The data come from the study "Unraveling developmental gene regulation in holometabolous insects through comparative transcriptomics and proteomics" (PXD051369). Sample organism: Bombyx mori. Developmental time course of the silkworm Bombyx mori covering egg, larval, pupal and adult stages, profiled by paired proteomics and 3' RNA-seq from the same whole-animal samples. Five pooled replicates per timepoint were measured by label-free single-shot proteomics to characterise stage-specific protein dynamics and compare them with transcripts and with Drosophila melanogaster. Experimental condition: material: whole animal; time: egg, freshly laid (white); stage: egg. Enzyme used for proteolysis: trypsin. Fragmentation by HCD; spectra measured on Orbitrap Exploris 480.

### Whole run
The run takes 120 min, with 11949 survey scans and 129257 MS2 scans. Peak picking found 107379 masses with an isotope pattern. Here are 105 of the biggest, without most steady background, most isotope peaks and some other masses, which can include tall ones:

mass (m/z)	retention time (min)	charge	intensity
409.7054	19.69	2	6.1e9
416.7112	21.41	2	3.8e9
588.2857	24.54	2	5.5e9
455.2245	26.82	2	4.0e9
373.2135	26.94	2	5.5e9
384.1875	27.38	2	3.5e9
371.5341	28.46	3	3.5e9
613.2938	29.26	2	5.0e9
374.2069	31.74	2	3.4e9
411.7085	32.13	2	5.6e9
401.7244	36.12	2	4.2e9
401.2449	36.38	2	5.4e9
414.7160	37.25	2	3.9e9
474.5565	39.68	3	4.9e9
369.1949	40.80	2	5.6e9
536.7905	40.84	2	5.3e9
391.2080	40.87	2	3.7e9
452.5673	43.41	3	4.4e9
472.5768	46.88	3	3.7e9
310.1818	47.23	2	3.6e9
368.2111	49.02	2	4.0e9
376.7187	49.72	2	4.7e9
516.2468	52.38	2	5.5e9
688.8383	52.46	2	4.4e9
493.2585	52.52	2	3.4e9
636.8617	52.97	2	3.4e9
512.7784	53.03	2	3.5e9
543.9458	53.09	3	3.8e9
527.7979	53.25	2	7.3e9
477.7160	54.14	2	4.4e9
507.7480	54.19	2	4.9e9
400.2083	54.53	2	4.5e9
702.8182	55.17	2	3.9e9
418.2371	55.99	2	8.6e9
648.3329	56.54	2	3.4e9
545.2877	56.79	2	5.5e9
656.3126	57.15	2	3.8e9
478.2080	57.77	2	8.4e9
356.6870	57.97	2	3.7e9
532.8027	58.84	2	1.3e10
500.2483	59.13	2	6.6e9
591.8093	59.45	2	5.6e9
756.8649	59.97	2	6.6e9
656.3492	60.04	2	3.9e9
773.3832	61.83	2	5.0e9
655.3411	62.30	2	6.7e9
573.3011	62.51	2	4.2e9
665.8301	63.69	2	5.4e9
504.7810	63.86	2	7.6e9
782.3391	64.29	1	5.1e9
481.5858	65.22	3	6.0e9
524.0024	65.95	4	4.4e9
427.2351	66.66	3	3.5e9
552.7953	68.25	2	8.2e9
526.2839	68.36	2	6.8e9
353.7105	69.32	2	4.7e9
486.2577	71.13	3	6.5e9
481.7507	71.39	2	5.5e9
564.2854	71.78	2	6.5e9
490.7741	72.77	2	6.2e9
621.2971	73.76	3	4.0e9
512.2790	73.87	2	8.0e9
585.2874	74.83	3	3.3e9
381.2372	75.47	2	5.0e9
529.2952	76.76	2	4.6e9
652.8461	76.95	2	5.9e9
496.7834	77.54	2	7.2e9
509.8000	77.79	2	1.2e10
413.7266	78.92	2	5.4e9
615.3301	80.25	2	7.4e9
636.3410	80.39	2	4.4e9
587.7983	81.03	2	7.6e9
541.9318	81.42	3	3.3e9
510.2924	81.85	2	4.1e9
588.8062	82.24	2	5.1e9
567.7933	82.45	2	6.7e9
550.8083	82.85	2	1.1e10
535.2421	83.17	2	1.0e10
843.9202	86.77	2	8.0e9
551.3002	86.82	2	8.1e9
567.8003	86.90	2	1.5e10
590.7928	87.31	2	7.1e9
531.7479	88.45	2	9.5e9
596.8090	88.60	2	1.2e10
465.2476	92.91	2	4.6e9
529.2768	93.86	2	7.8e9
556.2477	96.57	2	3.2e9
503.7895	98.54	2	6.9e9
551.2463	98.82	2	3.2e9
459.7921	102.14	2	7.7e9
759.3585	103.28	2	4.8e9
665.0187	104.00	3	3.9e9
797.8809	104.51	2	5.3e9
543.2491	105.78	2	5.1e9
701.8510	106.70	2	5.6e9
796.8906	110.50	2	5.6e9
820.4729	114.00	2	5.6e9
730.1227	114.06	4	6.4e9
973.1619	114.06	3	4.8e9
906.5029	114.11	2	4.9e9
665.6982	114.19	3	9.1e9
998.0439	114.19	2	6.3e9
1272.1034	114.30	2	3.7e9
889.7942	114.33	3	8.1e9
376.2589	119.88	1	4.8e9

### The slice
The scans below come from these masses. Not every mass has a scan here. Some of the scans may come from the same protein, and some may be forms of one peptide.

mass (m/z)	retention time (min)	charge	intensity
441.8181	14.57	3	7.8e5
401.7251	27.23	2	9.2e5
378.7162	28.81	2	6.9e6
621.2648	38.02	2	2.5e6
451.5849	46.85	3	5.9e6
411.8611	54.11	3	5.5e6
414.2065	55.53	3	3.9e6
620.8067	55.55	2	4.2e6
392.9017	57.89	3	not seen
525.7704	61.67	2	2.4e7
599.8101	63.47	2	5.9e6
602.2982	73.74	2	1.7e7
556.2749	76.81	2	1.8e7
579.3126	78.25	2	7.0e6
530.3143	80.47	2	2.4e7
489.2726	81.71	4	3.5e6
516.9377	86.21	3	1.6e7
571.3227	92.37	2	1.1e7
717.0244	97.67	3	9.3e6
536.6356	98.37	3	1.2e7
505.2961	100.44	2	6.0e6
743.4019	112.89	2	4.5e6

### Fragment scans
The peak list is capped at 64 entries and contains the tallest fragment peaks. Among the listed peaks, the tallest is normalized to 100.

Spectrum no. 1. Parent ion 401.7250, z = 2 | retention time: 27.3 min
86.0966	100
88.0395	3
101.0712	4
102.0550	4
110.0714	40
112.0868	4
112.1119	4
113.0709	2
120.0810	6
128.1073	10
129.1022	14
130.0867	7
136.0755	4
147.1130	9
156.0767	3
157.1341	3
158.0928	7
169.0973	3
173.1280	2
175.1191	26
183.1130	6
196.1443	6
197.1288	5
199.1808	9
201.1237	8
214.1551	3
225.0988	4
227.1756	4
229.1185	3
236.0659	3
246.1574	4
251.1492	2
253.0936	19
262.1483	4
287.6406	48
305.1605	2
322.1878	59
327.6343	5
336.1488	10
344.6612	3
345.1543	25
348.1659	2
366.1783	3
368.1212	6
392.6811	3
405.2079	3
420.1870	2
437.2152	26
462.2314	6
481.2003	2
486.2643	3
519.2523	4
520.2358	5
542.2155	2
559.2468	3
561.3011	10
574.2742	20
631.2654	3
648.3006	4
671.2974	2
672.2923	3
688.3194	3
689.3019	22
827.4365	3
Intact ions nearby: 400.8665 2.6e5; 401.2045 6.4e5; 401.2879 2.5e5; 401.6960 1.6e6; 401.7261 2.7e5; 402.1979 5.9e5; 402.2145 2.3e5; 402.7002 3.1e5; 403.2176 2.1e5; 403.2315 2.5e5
Call: QIVSEAR
Assignment confidence: low
Could also be: none in contention
Protein: Alpha-1,3/1,6-mannosyltransferase ALG2 (101737122, A0A8R1WKV1), if the peptide is right
Fragment annotation: 86.10 (imm(L/I)); 101.07 (a1+); 102.06 (imm(E)); 112.09 (imm(R-NH3)); 158.09 (y1-NH3+); 175.12 (y1+); 214.16 (a2+); 246.16 (y2+); 462.23 (y4+); 561.30 (y5+)

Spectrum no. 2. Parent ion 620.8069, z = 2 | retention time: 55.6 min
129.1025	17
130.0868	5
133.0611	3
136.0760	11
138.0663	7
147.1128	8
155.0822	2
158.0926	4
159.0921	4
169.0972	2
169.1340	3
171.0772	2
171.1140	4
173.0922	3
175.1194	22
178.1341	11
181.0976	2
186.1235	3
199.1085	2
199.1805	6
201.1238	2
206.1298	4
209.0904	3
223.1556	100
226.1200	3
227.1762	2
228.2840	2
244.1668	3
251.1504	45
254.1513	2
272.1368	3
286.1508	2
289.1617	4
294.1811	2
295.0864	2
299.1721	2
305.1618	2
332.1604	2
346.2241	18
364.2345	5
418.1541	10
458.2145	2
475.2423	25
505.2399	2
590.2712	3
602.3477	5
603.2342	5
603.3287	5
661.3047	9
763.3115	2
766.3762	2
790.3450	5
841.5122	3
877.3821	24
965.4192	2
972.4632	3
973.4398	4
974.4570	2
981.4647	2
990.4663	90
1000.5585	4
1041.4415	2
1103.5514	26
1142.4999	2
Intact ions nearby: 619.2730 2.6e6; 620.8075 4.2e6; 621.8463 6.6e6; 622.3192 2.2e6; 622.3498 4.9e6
Call: HILSEADWNR
Assignment confidence: high
Could also be: none in contention
Protein: Alpha-1,3/1,6-mannosyltransferase ALG2 (101737122, A0A8R1WKV1)
Fragment annotation: 158.09 (y1-NH3+); 159.09 (imm(W)); 175.12 (y1+); 199.18 (internal IL-CO); 201.12 (internal LS); 223.16 (a2+); 227.18 (internal IL); 251.15 (b2+); 272.14 (y2-NH3+); 289.16 (y2+); 346.22 (b3-H2O+); 364.23 (b3+); 458.21 (y3-NH3+); 475.24 (y3+); 590.27 (y4+); 661.30 (y5+); 766.38 (b7+); 790.35 (y6+); 877.38 (y7+); 972.46 (y8-H2O+); 973.44 (y8-NH3+); 990.47 (y8+); 1103.55 (y9+)

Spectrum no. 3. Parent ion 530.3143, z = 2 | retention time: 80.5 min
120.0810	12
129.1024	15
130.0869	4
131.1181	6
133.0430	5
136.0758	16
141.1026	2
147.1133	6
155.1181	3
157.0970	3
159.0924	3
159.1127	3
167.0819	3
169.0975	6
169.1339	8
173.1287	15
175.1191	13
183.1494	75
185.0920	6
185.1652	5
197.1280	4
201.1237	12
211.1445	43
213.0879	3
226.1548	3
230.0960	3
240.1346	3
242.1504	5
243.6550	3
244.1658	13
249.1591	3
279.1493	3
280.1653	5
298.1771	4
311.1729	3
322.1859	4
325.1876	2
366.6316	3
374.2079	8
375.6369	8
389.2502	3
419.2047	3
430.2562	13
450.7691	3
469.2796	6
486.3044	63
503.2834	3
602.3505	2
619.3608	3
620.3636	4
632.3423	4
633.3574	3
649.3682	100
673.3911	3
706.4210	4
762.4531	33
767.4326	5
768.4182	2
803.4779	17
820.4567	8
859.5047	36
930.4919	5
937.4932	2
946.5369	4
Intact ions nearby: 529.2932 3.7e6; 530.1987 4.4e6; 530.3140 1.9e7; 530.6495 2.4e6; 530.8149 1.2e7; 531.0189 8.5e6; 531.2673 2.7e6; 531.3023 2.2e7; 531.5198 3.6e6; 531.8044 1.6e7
Call: LSPIYPTLR
Assignment confidence: high
Could also be: none in contention
Protein: Pyruvate dehydrogenase phosphatase regulatory subunit, mitochondrial (A0A8R1WL89)
Fragment annotation: 136.08 (imm(Y)); 157.10 (internal SP-CO); 167.08 (internal SP-H2O); 173.13 (a2+); 175.12 (y1+); 183.15 (internal PI-CO); 185.09 (internal SP); 201.12 (b2+); 211.14 (internal PI); 243.66 (y4++); 280.17 (b3-H2O+); 298.18 (b3+); 325.19 (y5++); 374.21 (internal PIY); 389.25 (y3+); 430.26 (y7++); 469.28 (y4-NH3+); 486.30 (y4+); 632.34 (y5-NH3+); 649.37 (y5+); 762.45 (y6+); 859.50 (y7+); 946.54 (y8+)

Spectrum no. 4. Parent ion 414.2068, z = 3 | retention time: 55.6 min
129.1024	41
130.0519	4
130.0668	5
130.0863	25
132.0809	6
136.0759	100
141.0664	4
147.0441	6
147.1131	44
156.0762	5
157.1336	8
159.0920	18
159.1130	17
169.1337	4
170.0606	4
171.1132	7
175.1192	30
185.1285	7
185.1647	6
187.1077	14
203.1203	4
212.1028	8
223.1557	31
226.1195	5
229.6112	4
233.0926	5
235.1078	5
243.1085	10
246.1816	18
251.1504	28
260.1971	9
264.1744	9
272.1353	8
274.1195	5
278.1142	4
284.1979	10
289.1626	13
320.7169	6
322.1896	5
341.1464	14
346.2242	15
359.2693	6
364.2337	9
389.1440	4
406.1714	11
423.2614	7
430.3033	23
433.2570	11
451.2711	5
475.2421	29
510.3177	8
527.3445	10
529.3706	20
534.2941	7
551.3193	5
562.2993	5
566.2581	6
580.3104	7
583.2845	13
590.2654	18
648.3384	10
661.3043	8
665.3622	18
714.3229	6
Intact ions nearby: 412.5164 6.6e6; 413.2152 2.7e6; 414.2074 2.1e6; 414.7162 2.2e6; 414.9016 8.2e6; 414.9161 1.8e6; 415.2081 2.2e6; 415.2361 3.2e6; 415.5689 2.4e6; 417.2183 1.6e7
Same neutral mass as scan 2, at another charge and at about the same time. Recurring here: that scan's b2+, b3+, y1+, y2+, y3+, y4+ and y5+.
Call: HILSEADWNR
Assignment confidence: high
Could also be: none in contention
Protein: Alpha-1,3/1,6-mannosyltransferase ALG2 (101737122, A0A8R1WKV1)
Fragment annotation: 159.09 (imm(W)); 175.12 (y1+); 223.16 (a2+); 229.61 (y3-NH3++); 251.15 (b2+); 272.14 (y2-NH3+); 289.16 (y2+); 346.22 (b3-H2O+); 364.23 (b3+); 433.26 (b4-H2O+); 451.27 (b4+); 475.24 (y3+); 562.30 (b5-H2O+); 580.31 (b5+); 590.27 (y4+); 661.30 (y5+)

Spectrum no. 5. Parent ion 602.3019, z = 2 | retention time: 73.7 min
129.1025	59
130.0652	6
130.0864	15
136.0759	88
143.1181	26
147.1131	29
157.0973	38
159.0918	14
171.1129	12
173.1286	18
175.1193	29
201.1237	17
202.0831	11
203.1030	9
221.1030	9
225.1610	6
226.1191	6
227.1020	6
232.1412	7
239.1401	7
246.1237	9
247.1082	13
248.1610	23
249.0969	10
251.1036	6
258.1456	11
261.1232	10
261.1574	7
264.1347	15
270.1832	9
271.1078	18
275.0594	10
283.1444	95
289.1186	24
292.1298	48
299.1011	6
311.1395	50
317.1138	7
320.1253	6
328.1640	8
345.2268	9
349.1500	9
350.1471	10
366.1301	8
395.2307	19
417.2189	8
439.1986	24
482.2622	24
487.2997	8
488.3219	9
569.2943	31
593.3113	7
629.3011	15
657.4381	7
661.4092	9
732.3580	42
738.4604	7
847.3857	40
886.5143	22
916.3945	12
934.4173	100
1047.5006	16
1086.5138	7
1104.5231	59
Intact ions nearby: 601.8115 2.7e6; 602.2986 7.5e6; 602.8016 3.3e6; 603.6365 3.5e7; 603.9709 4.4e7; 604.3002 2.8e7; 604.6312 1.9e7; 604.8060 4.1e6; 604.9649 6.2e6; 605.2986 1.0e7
Call: VGLSDYSSFTK
Assignment confidence: fairly high
Could also be: none in contention
Protein: Pyruvate dehydrogenase phosphatase regulatory subunit, mitochondrial (A0A8R1WL89)
Fragment annotation: 129.10 (a2+); 130.09 (y1-NH3+); 136.08 (imm(Y)); 143.12 (internal GL-CO); 147.11 (y1+); 157.10 (b2+); 171.11 (internal GL); 173.13 (internal LS-CO); 201.12 (internal LS); 248.16 (y2+); 251.10 (internal YS); 258.15 (internal GLS); 270.18 (b3+); 366.13 (internal SDY); 395.23 (y3+); 482.26 (y4+); 569.29 (y5+); 732.36 (y6+); 847.39 (y7+); 934.42 (y8+); 1047.50 (y9+); 1086.51 (y10-H2O+); 1104.52 (y10+)

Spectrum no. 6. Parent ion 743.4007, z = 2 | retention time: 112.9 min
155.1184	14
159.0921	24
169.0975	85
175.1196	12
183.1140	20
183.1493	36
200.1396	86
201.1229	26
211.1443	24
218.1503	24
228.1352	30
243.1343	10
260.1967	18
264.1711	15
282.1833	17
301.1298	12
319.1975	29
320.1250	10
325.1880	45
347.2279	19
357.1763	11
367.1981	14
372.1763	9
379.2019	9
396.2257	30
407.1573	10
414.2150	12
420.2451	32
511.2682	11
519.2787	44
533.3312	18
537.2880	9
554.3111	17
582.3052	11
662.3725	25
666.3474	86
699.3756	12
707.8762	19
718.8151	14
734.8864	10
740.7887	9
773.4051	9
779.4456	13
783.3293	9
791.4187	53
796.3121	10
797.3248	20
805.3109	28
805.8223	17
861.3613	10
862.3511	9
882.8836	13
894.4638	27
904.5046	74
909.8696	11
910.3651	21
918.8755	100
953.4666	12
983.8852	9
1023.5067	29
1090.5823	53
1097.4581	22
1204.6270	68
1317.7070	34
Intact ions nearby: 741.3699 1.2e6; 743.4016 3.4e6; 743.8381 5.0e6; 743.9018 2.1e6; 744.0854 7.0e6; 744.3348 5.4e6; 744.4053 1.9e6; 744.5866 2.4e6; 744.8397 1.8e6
Call: APLNWLEELTTAK
Assignment confidence: high
Could also be: none in contention
Protein: Alpha-1,3/1,6-mannosyltransferase ALG2 (101737122, A0A8R1WKV1)
Fragment annotation: 159.09 (imm(W)); 169.10 (b2+); 183.15 (internal PL-CO); 200.14 (y2-H2O+); 201.12 (y2-NH3+); 211.14 (internal PL); 218.15 (y2+); 228.14 (internal LN); 243.13 (internal LE); 264.17 (b3-H2O+); 282.18 (b3+); 301.13 (internal NW); 319.20 (y3+); 325.19 (internal PLN); 372.18 (internal LEE); 379.20 (b4-NH3+); 396.23 (b4+); 414.22 (internal LNW); 420.25 (y4+); 511.27 (internal PLNW); 533.33 (y5+); 537.29 (y9-NH3++); 554.31 (a5+); 582.31 (b5+); 662.37 (y6+); 699.38 (y12-NH3++); 707.88 (y12++); 734.89 (p-NH3++); 773.41 (y7-H2O+); 791.42 (y7+); 904.50 (y8+); 953.47 (b8+); 1090.58 (y9+); 1204.63 (y10+); 1317.71 (y11+)

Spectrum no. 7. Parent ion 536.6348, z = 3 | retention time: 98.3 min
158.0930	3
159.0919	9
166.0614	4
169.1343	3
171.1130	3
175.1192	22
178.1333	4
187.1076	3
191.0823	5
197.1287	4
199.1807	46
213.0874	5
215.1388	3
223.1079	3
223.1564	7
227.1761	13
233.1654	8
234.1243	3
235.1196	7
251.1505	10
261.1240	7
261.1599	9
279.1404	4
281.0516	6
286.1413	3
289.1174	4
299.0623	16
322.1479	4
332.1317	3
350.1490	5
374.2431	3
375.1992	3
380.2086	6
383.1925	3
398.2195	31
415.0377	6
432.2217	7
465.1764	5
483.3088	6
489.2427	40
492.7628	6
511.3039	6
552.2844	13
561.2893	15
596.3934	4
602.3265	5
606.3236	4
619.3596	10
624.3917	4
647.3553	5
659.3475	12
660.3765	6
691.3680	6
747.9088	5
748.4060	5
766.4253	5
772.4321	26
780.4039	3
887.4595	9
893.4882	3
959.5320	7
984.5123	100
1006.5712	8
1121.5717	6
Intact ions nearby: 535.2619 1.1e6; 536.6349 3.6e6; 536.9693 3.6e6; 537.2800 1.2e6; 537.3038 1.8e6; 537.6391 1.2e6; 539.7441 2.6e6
Call: ILFLHPDLGIGGAER
Assignment confidence: high
Could also be: none in contention
Protein: Alpha-1,3/1,6-mannosyltransferase ALG2 (101737122, A0A8R1WKV1)
Fragment annotation: 158.09 (y1-NH3+); 171.11 (internal LG); 175.12 (y1+); 199.18 (a2+); 213.09 (internal PD); 223.16 (internal LH-CO); 227.18 (b2+); 233.17 (internal LF-CO); 235.12 (internal HP); 251.15 (internal LH); 261.16 (internal LF); 286.14 (internal DLG); 350.15 (internal HPD); 374.24 (b3+); 375.20 (y3+); 383.19 (internal PDLG); 398.22 (internal FLH); 432.22 (y4+); 489.24 (y5+); 492.76 (y10++); 511.30 (internal LFLH); 552.28 (y11-H2O++); 561.29 (y11++); 596.39 (a5+); 602.33 (y6+); 624.39 (b5+); 659.35 (y7+); 691.37 (y13++); 747.91 (y14++); 748.41 (y14++ M+1); 772.43 (y8+); 887.46 (y9+); 984.51 (y10+); 1006.57 (b9+); 1121.57 (y11+)

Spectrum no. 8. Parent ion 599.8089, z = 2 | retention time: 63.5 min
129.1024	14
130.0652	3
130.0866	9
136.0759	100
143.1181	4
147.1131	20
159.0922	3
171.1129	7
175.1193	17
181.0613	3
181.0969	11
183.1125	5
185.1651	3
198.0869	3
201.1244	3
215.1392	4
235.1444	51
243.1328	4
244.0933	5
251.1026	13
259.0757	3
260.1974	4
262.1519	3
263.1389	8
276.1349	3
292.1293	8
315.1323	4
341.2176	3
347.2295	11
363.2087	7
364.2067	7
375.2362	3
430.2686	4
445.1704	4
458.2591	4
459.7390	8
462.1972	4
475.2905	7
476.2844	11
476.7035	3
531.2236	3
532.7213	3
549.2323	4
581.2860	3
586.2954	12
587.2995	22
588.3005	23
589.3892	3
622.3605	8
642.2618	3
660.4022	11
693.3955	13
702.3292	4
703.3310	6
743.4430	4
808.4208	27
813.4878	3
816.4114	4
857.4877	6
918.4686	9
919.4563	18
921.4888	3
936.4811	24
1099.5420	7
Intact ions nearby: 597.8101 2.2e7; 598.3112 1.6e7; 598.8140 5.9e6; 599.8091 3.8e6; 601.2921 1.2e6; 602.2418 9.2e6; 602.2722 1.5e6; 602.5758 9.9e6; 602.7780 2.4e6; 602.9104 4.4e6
Call: VYQDAFQSIK
Assignment confidence: high
Could also be: none in contention
Protein: Alpha-1,3/1,6-mannosyltransferase ALG2 (101737122, A0A8R1WKV1)
Fragment annotation: 129.10 (y1-H2O+); 130.09 (y1-NH3+); 136.08 (imm(Y)); 147.11 (y1+); 183.11 (internal SI-H2O); 201.12 (internal SI); 235.14 (a2+); 244.09 (internal QD); 260.20 (y2+); 263.14 (b2+); 276.13 (internal FQ); 292.13 (internal YQ); 315.13 (internal QDA); 347.23 (y3+); 458.26 (y4-NH3+); 459.74 (y8-H2O++); 462.20 (internal QDAF); 475.29 (y4+); 622.36 (y5+); 693.40 (y6+); 808.42 (y7+); 918.47 (y8-H2O+); 919.46 (y8-NH3+); 936.48 (y8+); 1099.54 (y9+)

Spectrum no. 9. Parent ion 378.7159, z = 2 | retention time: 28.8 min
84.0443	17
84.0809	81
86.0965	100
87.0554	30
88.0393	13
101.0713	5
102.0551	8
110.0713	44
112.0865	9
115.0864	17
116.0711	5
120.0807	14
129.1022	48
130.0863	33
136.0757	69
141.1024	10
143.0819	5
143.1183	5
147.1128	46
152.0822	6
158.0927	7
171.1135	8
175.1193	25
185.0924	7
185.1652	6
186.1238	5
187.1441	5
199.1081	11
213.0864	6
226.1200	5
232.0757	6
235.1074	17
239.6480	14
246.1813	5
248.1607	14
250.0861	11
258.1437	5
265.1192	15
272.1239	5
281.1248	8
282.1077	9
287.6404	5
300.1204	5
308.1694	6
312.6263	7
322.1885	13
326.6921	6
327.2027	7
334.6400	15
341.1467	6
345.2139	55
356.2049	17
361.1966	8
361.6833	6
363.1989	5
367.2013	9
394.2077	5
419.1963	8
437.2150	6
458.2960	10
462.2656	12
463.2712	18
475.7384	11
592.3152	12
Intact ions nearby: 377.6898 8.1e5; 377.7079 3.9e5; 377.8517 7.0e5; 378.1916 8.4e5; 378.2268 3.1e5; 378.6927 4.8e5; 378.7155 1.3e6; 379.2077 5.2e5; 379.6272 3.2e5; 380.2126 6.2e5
Call: SPNLPTK
Assignment confidence: high
Could also be: none in contention
Protein: Pyruvate dehydrogenase phosphatase regulatory subunit, mitochondrial (A0A8R1WL89)
Fragment annotation: 84.08 (imm(K-NH3)); 86.10 (imm(L/I)); 87.06 (imm(N)); 129.10 (y1-H2O+); 130.09 (y1-NH3+); 147.11 (y1+); 185.09 (b2+); 248.16 (y2+); 281.12 (b3-H2O+); 282.11 (b3-NH3+); 327.20 (y3-H2O+); 345.21 (y3+); 394.21 (b4-H2O+); 458.30 (y4+); 592.32 (b6-H2O+)

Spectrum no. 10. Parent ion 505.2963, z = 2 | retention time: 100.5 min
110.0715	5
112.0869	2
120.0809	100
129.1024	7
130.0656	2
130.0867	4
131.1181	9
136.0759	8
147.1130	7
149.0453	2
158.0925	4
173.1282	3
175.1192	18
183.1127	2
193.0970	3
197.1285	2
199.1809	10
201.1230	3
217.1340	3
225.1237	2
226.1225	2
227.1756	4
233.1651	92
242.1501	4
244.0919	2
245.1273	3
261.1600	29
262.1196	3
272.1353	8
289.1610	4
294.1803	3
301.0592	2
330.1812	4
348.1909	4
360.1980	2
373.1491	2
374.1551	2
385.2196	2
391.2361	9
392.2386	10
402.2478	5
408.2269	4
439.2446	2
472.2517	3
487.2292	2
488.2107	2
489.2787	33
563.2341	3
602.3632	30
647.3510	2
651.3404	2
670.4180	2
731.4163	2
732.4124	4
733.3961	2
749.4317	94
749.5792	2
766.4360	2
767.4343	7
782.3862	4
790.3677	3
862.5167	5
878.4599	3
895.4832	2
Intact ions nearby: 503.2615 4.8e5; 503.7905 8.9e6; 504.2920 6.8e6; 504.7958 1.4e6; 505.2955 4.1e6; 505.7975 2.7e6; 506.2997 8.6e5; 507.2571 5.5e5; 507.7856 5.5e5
Call: FIFLSINR
Assignment confidence: high
Could also be: none in contention
Protein: Alpha-1,3/1,6-mannosyltransferase ALG2 (101737122, A0A8R1WKV1)
Fragment annotation: 112.09 (imm(R-NH3)); 120.08 (imm(F)); 158.09 (y1-NH3+); 173.13 (internal LS-CO); 175.12 (y1+); 183.11 (internal LS-H2O); 201.12 (internal LS); 233.17 (a2+); 261.16 (b2+); 272.14 (y2-NH3+); 289.16 (y2+); 330.18 (internal FLS-H2O); 348.19 (internal FLS); 385.22 (y3-NH3+); 402.25 (y3+); 408.23 (b3+); 472.25 (y4-NH3+); 489.28 (y4+); 602.36 (y5+); 731.42 (y6-H2O+); 732.41 (y6-NH3+); 749.43 (y6+); 862.52 (y7+)

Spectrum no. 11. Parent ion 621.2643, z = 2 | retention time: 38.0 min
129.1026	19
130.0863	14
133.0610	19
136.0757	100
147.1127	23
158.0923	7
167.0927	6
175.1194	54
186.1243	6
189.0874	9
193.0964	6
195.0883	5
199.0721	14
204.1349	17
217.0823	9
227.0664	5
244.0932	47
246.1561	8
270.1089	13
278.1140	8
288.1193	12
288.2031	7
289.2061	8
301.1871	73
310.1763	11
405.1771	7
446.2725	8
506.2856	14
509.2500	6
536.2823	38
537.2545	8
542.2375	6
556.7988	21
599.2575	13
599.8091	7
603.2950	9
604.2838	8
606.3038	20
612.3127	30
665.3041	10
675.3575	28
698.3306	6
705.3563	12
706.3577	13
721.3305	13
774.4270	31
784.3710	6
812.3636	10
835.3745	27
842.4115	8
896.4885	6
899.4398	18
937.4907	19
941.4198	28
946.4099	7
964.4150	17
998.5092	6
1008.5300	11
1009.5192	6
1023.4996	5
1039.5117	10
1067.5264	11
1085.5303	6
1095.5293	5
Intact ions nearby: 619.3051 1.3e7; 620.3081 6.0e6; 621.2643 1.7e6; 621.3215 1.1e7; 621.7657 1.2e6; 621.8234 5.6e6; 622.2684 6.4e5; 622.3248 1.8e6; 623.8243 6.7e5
Call: GGYENDC[Carbamidomethyl]SLAR
Assignment confidence: high
Could also be: none in contention
Protein: Pyruvate dehydrogenase phosphatase regulatory subunit, mitochondrial (A0A8R1WL89)
Fragment annotation: 136.08 (imm(Y)); 158.09 (y1-NH3+); 175.12 (y1+); 246.16 (y2+); 278.11 (b3+); 446.27 (y4+); 606.30 (y5+); 721.33 (y6+); 835.37 (y7+); 946.41 (y8-H2O+); 964.42 (y8+)

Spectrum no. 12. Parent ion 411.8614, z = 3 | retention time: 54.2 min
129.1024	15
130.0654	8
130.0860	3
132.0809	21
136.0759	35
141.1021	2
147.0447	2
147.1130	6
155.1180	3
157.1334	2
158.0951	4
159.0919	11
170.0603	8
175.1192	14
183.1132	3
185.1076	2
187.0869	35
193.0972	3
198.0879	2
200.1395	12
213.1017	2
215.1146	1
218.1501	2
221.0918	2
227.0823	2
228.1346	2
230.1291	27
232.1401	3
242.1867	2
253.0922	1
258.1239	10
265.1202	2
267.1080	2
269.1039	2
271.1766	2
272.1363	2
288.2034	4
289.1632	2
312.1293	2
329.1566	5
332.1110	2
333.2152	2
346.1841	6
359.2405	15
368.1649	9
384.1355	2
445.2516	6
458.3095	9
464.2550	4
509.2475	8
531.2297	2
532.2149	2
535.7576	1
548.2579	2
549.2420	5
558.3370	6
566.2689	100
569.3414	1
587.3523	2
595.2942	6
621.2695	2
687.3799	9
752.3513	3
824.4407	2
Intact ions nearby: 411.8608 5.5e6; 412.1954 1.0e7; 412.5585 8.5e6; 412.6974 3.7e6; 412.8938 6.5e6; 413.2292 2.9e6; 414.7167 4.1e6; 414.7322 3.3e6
Call: YDMHELGVNR
Assignment confidence: fairly high
Could also be: none in contention
Protein: Pyruvate dehydrogenase phosphatase regulatory subunit, mitochondrial (A0A8R1WL89)
Fragment annotation: 136.08 (imm(Y)); 158.10 (y1-NH3+); 175.12 (y1+); 272.14 (y2-NH3+); 289.16 (y2+); 445.25 (y4+); 535.76 (y9++); 558.34 (y5+); 687.38 (y6+); 824.44 (y7+)

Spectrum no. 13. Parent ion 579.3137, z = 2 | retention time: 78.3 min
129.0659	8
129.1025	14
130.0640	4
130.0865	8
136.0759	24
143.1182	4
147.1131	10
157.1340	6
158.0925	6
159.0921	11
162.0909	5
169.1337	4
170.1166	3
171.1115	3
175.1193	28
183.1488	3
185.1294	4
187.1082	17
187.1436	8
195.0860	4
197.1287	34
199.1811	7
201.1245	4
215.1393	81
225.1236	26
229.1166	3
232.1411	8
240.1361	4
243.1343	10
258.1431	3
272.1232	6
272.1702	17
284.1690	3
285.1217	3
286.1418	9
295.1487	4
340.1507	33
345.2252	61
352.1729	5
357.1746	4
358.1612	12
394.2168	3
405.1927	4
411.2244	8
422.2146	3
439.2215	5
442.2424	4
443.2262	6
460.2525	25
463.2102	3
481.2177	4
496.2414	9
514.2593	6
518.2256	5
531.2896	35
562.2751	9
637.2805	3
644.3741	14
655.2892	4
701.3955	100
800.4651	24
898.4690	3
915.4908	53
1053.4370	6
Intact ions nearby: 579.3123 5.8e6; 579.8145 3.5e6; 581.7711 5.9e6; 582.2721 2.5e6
Call: EIDVGLAN[Deamidated]GIR
Assignment confidence: high
Could also be: none in contention
Protein: Pyruvate dehydrogenase phosphatase regulatory subunit, mitochondrial (A0A8R1WL89)
Fragment annotation: 143.12 (internal GL-CO); 157.13 (internal LA-CO); 158.09 (y1-NH3+); 171.11 (internal GL); 175.12 (y1+); 185.13 (internal LA); 201.12 (internal ID-CO); 215.14 (a2+); 225.12 (b2-H2O+); 229.12 (internal ID); 243.13 (b2+); 272.12 (internal DVG); 286.14 (internal N[Deamidated]GI); 340.15 (b3-H2O+); 345.23 (y3+); 357.17 (internal GLAN[Deamidated]); 358.16 (b3+); 439.22 (b4-H2O+); 442.24 (y4-H2O+); 443.23 (y4-NH3+); 460.25 (y4+); 496.24 (b5-H2O+); 531.29 (y5+); 644.37 (y6+); 701.40 (y7+); 800.47 (y8+); 898.47 (y9-NH3+); 915.49 (y9+)

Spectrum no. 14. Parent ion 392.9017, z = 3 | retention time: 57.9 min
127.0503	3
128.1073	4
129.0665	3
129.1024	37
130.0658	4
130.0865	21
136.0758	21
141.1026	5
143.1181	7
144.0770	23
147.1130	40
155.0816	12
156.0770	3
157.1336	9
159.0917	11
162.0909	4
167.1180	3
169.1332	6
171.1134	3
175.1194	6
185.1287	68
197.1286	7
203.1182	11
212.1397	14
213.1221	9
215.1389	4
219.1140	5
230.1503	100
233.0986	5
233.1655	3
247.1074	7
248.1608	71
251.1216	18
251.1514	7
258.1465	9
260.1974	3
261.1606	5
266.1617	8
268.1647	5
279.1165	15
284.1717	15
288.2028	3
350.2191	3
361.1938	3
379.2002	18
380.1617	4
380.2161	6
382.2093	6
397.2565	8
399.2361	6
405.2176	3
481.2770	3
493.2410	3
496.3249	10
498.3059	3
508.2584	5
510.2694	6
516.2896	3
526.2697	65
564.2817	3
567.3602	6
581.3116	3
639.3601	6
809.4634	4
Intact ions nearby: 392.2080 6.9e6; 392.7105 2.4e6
Call: VPGLNQAVLHK picked at isotope +1
Assignment confidence: high
Could also be: none in contention
Protein: Pyruvate dehydrogenase phosphatase regulatory subunit, mitochondrial (A0A8R1WL89)
Fragment annotation: 129.10 (y1-H2O+); 130.09 (y1-NH3+); 147.11 (y1+); 169.13 (a2+); 197.13 (b2+); 266.16 (y2-H2O+); 284.17 (y2+); 397.26 (y3+); 481.28 (b5+); 496.32 (y4+); 567.36 (y5+); 809.46 (y7+)

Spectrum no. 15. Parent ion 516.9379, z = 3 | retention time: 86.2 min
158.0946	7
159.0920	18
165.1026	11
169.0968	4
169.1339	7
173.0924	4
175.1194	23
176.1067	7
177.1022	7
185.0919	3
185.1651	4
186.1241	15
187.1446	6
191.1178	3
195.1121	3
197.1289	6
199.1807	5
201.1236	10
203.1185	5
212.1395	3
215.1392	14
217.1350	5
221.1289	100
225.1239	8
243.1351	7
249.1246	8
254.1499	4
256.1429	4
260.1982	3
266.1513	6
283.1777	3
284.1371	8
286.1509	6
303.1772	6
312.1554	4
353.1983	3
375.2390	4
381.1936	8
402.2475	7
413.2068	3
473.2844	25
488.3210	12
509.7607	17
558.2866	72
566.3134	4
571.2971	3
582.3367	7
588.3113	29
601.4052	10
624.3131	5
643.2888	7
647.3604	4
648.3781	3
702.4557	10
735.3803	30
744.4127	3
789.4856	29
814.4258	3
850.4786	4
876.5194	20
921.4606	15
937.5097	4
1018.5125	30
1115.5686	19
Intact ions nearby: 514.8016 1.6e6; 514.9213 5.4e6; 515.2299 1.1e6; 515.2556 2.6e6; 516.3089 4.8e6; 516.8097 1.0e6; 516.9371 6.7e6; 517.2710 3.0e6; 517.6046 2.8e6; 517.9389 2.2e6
Call: TFGKPPWFDAVQR
Assignment confidence: high
Could also be: none in contention
Protein: Pyruvate dehydrogenase phosphatase regulatory subunit, mitochondrial (A0A8R1WL89)
Fragment annotation: 158.09 (y1-NH3+); 159.09 (imm(W)); 175.12 (y1+); 186.12 (internal GK); 195.11 (internal PP); 221.13 (a2+); 249.12 (b2+); 266.15 (b5++); 283.18 (internal GKP); 286.15 (y2-NH3+); 303.18 (y2+); 381.19 (internal PPW); 402.25 (y3+); 473.28 (y4+); 509.76 (y8++); 558.29 (y9++); 588.31 (y5+); 643.29 (internal PPWFD); 735.38 (y6+); 814.43 (b7+); 921.46 (y7+); 1018.51 (y8+); 1115.57 (y9+)

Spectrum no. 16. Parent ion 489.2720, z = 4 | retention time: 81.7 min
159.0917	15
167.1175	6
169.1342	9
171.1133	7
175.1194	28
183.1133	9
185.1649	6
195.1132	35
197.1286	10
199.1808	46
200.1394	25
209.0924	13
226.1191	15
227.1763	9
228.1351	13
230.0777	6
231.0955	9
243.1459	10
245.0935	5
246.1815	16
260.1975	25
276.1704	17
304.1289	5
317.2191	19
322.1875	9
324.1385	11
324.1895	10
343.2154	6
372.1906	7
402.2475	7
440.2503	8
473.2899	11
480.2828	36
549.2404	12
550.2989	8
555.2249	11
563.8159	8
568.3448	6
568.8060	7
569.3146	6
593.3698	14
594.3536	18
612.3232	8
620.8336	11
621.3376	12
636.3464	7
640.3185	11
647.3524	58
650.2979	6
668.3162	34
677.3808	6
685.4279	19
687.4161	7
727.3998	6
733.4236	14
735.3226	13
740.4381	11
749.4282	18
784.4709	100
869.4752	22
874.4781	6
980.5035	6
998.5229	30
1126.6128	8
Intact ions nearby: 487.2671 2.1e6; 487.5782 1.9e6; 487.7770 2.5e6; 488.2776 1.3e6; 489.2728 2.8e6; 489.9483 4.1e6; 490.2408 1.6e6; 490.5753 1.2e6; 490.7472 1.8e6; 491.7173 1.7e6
Call: WHSSGLVGAFKPTLAQVR
Assignment confidence: fairly high
Could also be: none in contention
Protein: Pyruvate dehydrogenase phosphatase regulatory subunit, mitochondrial (A0A8R1WL89)
Fragment annotation: 159.09 (imm(W)); 175.12 (y1+); 228.14 (internal VGA); 402.25 (y3+); 473.29 (y4+); 594.35 (y11++); 640.32 (a6+); 668.32 (b6+); 687.42 (y6+); 784.47 (y7+)
Apparently also in the isolation window: LLNKEEFLYGIK [z=3] - 227.18 (b2+); 260.20 (y2+); 317.22 (y3+); 480.28 (y4+); 593.37 (y5+); 727.40 (b6+); 740.44 (y6+); 869.48 (y7+); 998.52 (y8+); 1126.61 (y9+)

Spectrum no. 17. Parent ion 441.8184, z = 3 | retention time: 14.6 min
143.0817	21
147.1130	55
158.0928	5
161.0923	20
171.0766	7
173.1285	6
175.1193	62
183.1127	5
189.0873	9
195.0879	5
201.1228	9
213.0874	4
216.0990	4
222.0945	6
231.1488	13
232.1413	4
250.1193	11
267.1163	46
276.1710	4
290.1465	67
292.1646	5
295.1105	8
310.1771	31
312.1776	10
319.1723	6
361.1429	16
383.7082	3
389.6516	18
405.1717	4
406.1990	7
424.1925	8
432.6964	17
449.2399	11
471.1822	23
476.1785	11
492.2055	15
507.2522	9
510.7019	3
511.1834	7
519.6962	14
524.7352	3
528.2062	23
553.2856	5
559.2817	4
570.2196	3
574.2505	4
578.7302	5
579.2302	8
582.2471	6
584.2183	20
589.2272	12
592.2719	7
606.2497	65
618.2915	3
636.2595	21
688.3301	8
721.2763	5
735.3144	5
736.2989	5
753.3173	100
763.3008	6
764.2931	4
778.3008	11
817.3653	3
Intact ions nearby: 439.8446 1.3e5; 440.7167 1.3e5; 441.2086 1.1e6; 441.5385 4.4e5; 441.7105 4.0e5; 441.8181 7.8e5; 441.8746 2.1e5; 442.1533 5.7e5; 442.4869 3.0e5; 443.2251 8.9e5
Call: no confident match

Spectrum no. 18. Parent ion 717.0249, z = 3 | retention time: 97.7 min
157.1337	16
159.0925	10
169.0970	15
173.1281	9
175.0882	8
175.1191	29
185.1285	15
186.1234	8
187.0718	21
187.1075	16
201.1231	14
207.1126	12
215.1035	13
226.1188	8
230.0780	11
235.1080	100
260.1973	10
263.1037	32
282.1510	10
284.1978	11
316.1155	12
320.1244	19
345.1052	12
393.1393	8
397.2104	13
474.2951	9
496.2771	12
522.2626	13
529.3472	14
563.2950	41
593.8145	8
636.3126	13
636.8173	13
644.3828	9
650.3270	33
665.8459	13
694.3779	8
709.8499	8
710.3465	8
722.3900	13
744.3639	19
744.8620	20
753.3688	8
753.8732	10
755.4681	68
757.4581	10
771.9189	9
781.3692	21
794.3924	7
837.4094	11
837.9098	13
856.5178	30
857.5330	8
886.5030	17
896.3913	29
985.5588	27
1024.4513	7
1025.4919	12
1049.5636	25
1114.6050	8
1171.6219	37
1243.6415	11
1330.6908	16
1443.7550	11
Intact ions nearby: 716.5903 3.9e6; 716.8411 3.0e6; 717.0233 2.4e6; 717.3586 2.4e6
Call: VDNDYVLSGHYEIDIAGIR
Assignment confidence: high
Could also be: none in contention
Protein: Pyruvate dehydrogenase phosphatase regulatory subunit, mitochondrial (A0A8R1WL89)
Fragment annotation: 175.12 (y1+); 187.11 (a2+); 215.10 (b2+); 345.11 (internal DND); 393.14 (internal NDY); 529.35 (y5+); 593.81 (y10++); 644.38 (y6+); 665.85 (y12++); 722.39 (y13++); 757.46 (y7+); 771.92 (y14++); 886.50 (y8+); 1025.49 (y18++); 1049.56 (y9+); 1243.64 (y11+); 1330.69 (y12+); 1443.76 (y13+)
Apparently also in the isolation window: DFGEETPALDVLK [z=2] - 260.20 (y2+); 263.10 (b2+); 320.12 (b3+); 474.30 (y4+); 755.47 (y7+); 856.52 (y8+); 985.56 (y9+); 1114.61 (y10+); 1171.62 (y11+)

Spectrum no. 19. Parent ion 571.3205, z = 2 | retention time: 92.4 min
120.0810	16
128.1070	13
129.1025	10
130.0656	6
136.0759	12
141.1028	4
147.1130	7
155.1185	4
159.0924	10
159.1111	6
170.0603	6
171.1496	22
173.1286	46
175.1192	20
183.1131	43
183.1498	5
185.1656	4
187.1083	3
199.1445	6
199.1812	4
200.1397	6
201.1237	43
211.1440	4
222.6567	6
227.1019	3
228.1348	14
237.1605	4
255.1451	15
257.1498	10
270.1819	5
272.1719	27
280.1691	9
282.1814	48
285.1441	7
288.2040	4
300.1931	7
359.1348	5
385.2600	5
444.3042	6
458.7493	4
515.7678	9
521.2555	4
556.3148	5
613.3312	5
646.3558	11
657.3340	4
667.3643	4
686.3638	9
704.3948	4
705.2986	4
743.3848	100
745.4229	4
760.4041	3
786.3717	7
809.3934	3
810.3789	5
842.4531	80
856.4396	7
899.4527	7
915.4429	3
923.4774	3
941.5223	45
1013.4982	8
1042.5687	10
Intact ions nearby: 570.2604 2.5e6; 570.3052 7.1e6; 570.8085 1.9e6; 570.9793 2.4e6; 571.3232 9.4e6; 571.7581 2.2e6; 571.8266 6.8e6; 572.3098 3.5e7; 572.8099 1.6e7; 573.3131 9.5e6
Call: VTVVGDWIPR
Assignment confidence: high
Could also be: none in contention
Protein: Alpha-1,3/1,6-mannosyltransferase ALG2 (101737122, A0A8R1WKV1)
Fragment annotation: 159.09 (imm(W)); 171.15 (internal VV-CO); 173.13 (a2+); 175.12 (y1+); 183.11 (b2-H2O+); 183.15 (internal IP-CO); 199.14 (internal VV); 201.12 (b2+); 211.14 (internal IP); 255.15 (y2-NH3+); 272.17 (y2+); 282.18 (b3-H2O+); 300.19 (b3+); 359.13 (internal GDW); 385.26 (y3+); 686.36 (y5+); 743.38 (y6+); 842.45 (y7+); 941.52 (y8+); 1042.57 (y9+)

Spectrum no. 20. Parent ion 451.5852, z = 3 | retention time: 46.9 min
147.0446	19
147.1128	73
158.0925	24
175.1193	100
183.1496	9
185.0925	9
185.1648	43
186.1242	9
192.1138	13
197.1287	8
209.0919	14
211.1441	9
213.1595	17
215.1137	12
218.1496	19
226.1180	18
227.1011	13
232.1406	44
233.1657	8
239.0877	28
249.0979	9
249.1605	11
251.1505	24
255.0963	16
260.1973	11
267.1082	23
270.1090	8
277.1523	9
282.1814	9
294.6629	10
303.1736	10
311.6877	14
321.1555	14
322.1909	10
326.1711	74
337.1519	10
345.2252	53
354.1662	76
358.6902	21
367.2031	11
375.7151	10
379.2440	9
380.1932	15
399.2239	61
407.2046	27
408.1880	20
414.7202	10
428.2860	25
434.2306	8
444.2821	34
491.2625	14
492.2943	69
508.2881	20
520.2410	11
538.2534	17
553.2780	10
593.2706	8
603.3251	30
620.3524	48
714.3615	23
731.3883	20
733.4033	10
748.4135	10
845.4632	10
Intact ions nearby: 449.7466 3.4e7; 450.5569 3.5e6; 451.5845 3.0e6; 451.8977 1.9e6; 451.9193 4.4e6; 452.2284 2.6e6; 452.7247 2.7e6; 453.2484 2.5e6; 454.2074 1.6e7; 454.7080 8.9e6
Call: KLHEPQQFLGR
Assignment confidence: high
Could also be: none in contention
Protein: Pyruvate dehydrogenase phosphatase regulatory subunit, mitochondrial (A0A8R1WL89)
Fragment annotation: 158.09 (y1-NH3+); 175.12 (y1+); 215.11 (y2-NH3+); 232.14 (y2+); 294.66 (b5-NH3++); 303.17 (b5++); 345.23 (y3+); 358.69 (b6-NH3++); 367.20 (b6++); 379.24 (b3+); 380.19 (internal LHE); 414.72 (y7-NH3++); 491.26 (b4-NH3+); 492.29 (y4+); 508.29 (b4+); 603.33 (y5-NH3+); 620.35 (y5+); 731.39 (y6-NH3+); 733.40 (b6+); 748.41 (y6+); 845.46 (y7+)

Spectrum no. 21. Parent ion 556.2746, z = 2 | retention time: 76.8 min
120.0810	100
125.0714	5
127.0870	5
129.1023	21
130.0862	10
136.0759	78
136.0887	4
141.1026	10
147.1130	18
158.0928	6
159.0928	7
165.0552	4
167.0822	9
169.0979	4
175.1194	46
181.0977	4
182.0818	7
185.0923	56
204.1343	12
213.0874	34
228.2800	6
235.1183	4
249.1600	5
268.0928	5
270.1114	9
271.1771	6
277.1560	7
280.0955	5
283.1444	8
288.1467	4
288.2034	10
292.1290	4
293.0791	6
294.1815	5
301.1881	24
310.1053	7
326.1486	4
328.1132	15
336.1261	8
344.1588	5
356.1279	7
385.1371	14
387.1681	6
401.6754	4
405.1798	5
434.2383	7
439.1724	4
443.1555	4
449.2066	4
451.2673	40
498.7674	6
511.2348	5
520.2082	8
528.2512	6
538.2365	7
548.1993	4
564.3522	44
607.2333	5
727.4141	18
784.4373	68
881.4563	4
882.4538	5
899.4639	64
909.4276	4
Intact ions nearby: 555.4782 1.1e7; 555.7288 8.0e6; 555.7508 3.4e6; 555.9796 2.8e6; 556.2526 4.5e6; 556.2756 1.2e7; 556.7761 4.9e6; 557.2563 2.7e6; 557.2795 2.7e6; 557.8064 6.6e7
Call: DPDGYIYLR
Assignment confidence: high
Could also be: none in contention
Protein: Pyruvate dehydrogenase phosphatase regulatory subunit, mitochondrial (A0A8R1WL89)
Fragment annotation: 136.08 (imm(Y)); 158.09 (y1-NH3+); 175.12 (y1+); 185.09 (a2+); 213.09 (b2+); 249.16 (internal YI-CO); 270.11 (internal PDG); 271.18 (y2-NH3+); 277.16 (internal YI); 288.20 (y2+); 310.11 (b3-H2O+); 328.11 (b3+); 385.14 (b4+); 434.24 (y3-NH3+); 449.21 (internal DGYI); 451.27 (y3+); 498.77 (y8++); 520.21 (a5+); 548.20 (b5+); 564.35 (y4+); 727.41 (y5+); 784.44 (y6+); 881.46 (y7-H2O+); 882.45 (y7-H2O+ M+1); 899.46 (y7+)

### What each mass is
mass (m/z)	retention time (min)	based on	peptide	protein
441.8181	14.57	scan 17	unknown	-
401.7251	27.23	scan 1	QIVSEAR (uncertain)	Alpha-1,3/1,6-mannosyltransferase ALG2 (A0A8R1WKV1), if the peptide is right
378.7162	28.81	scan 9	SPNLPTK	Pyruvate dehydrogenase phosphatase regulatory subunit, mitochondrial (A0A8R1WL89)
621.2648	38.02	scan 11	GGYENDC[Carbamidomethyl]SLAR	Pyruvate dehydrogenase phosphatase regulatory subunit, mitochondrial (A0A8R1WL89)
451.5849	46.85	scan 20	KLHEPQQFLGR	Pyruvate dehydrogenase phosphatase regulatory subunit, mitochondrial (A0A8R1WL89)
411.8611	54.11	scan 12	YDMHELGVNR	Pyruvate dehydrogenase phosphatase regulatory subunit, mitochondrial (A0A8R1WL89)
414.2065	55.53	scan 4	HILSEADWNR	Alpha-1,3/1,6-mannosyltransferase ALG2 (A0A8R1WKV1)
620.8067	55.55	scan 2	HILSEADWNR	Alpha-1,3/1,6-mannosyltransferase ALG2 (A0A8R1WKV1)
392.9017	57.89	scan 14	VPGLNQAVLHK picked at isotope +1	Pyruvate dehydrogenase phosphatase regulatory subunit, mitochondrial (A0A8R1WL89)
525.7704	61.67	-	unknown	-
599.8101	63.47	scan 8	VYQDAFQSIK	Alpha-1,3/1,6-mannosyltransferase ALG2 (A0A8R1WKV1)
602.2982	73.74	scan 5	VGLSDYSSFTK	Pyruvate dehydrogenase phosphatase regulatory subunit, mitochondrial (A0A8R1WL89)
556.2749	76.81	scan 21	DPDGYIYLR	Pyruvate dehydrogenase phosphatase regulatory subunit, mitochondrial (A0A8R1WL89)
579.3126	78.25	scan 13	EIDVGLAN[Deamidated]GIR	Pyruvate dehydrogenase phosphatase regulatory subunit, mitochondrial (A0A8R1WL89)
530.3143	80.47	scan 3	LSPIYPTLR	Pyruvate dehydrogenase phosphatase regulatory subunit, mitochondrial (A0A8R1WL89)
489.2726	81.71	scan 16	WHSSGLVGAFKPTLAQVR	Pyruvate dehydrogenase phosphatase regulatory subunit, mitochondrial (A0A8R1WL89)
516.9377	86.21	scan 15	TFGKPPWFDAVQR	Pyruvate dehydrogenase phosphatase regulatory subunit, mitochondrial (A0A8R1WL89)
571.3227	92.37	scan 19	VTVVGDWIPR	Alpha-1,3/1,6-mannosyltransferase ALG2 (A0A8R1WKV1)
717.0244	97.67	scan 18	VDNDYVLSGHYEIDIAGIR	Pyruvate dehydrogenase phosphatase regulatory subunit, mitochondrial (A0A8R1WL89)
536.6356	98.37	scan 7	ILFLHPDLGIGGAER	Alpha-1,3/1,6-mannosyltransferase ALG2 (A0A8R1WKV1)
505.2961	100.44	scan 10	FIFLSINR	Alpha-1,3/1,6-mannosyltransferase ALG2 (A0A8R1WKV1)
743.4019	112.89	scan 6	APLNWLEELTTAK	Alpha-1,3/1,6-mannosyltransferase ALG2 (A0A8R1WKV1)

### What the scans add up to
- Scans 2, 4, 6, 7, 8, 10 and 19: 6 peptides of Alpha-1,3/1,6-mannosyltransferase ALG2 (101737122, A0A8R1WKV1). These scans cover residues 4-18, 57-66, 146-158, 172-181, 215-222 and 241-250 of its 421 residues. Scan 1 may belong here too.
- Scans 3, 5, 9, 11, 12, 13, 14, 15, 16, 18, 20 and 21: 12 peptides of Pyruvate dehydrogenase phosphatase regulatory subunit, mitochondrial (A0A8R1WL89). These scans cover residues 91-108, 292-300, 349-359, 416-425, 465-473, 511-523, 532-542, 581-591, 666-676, 840-858, 867-873 and 887-897 of its 901 residues.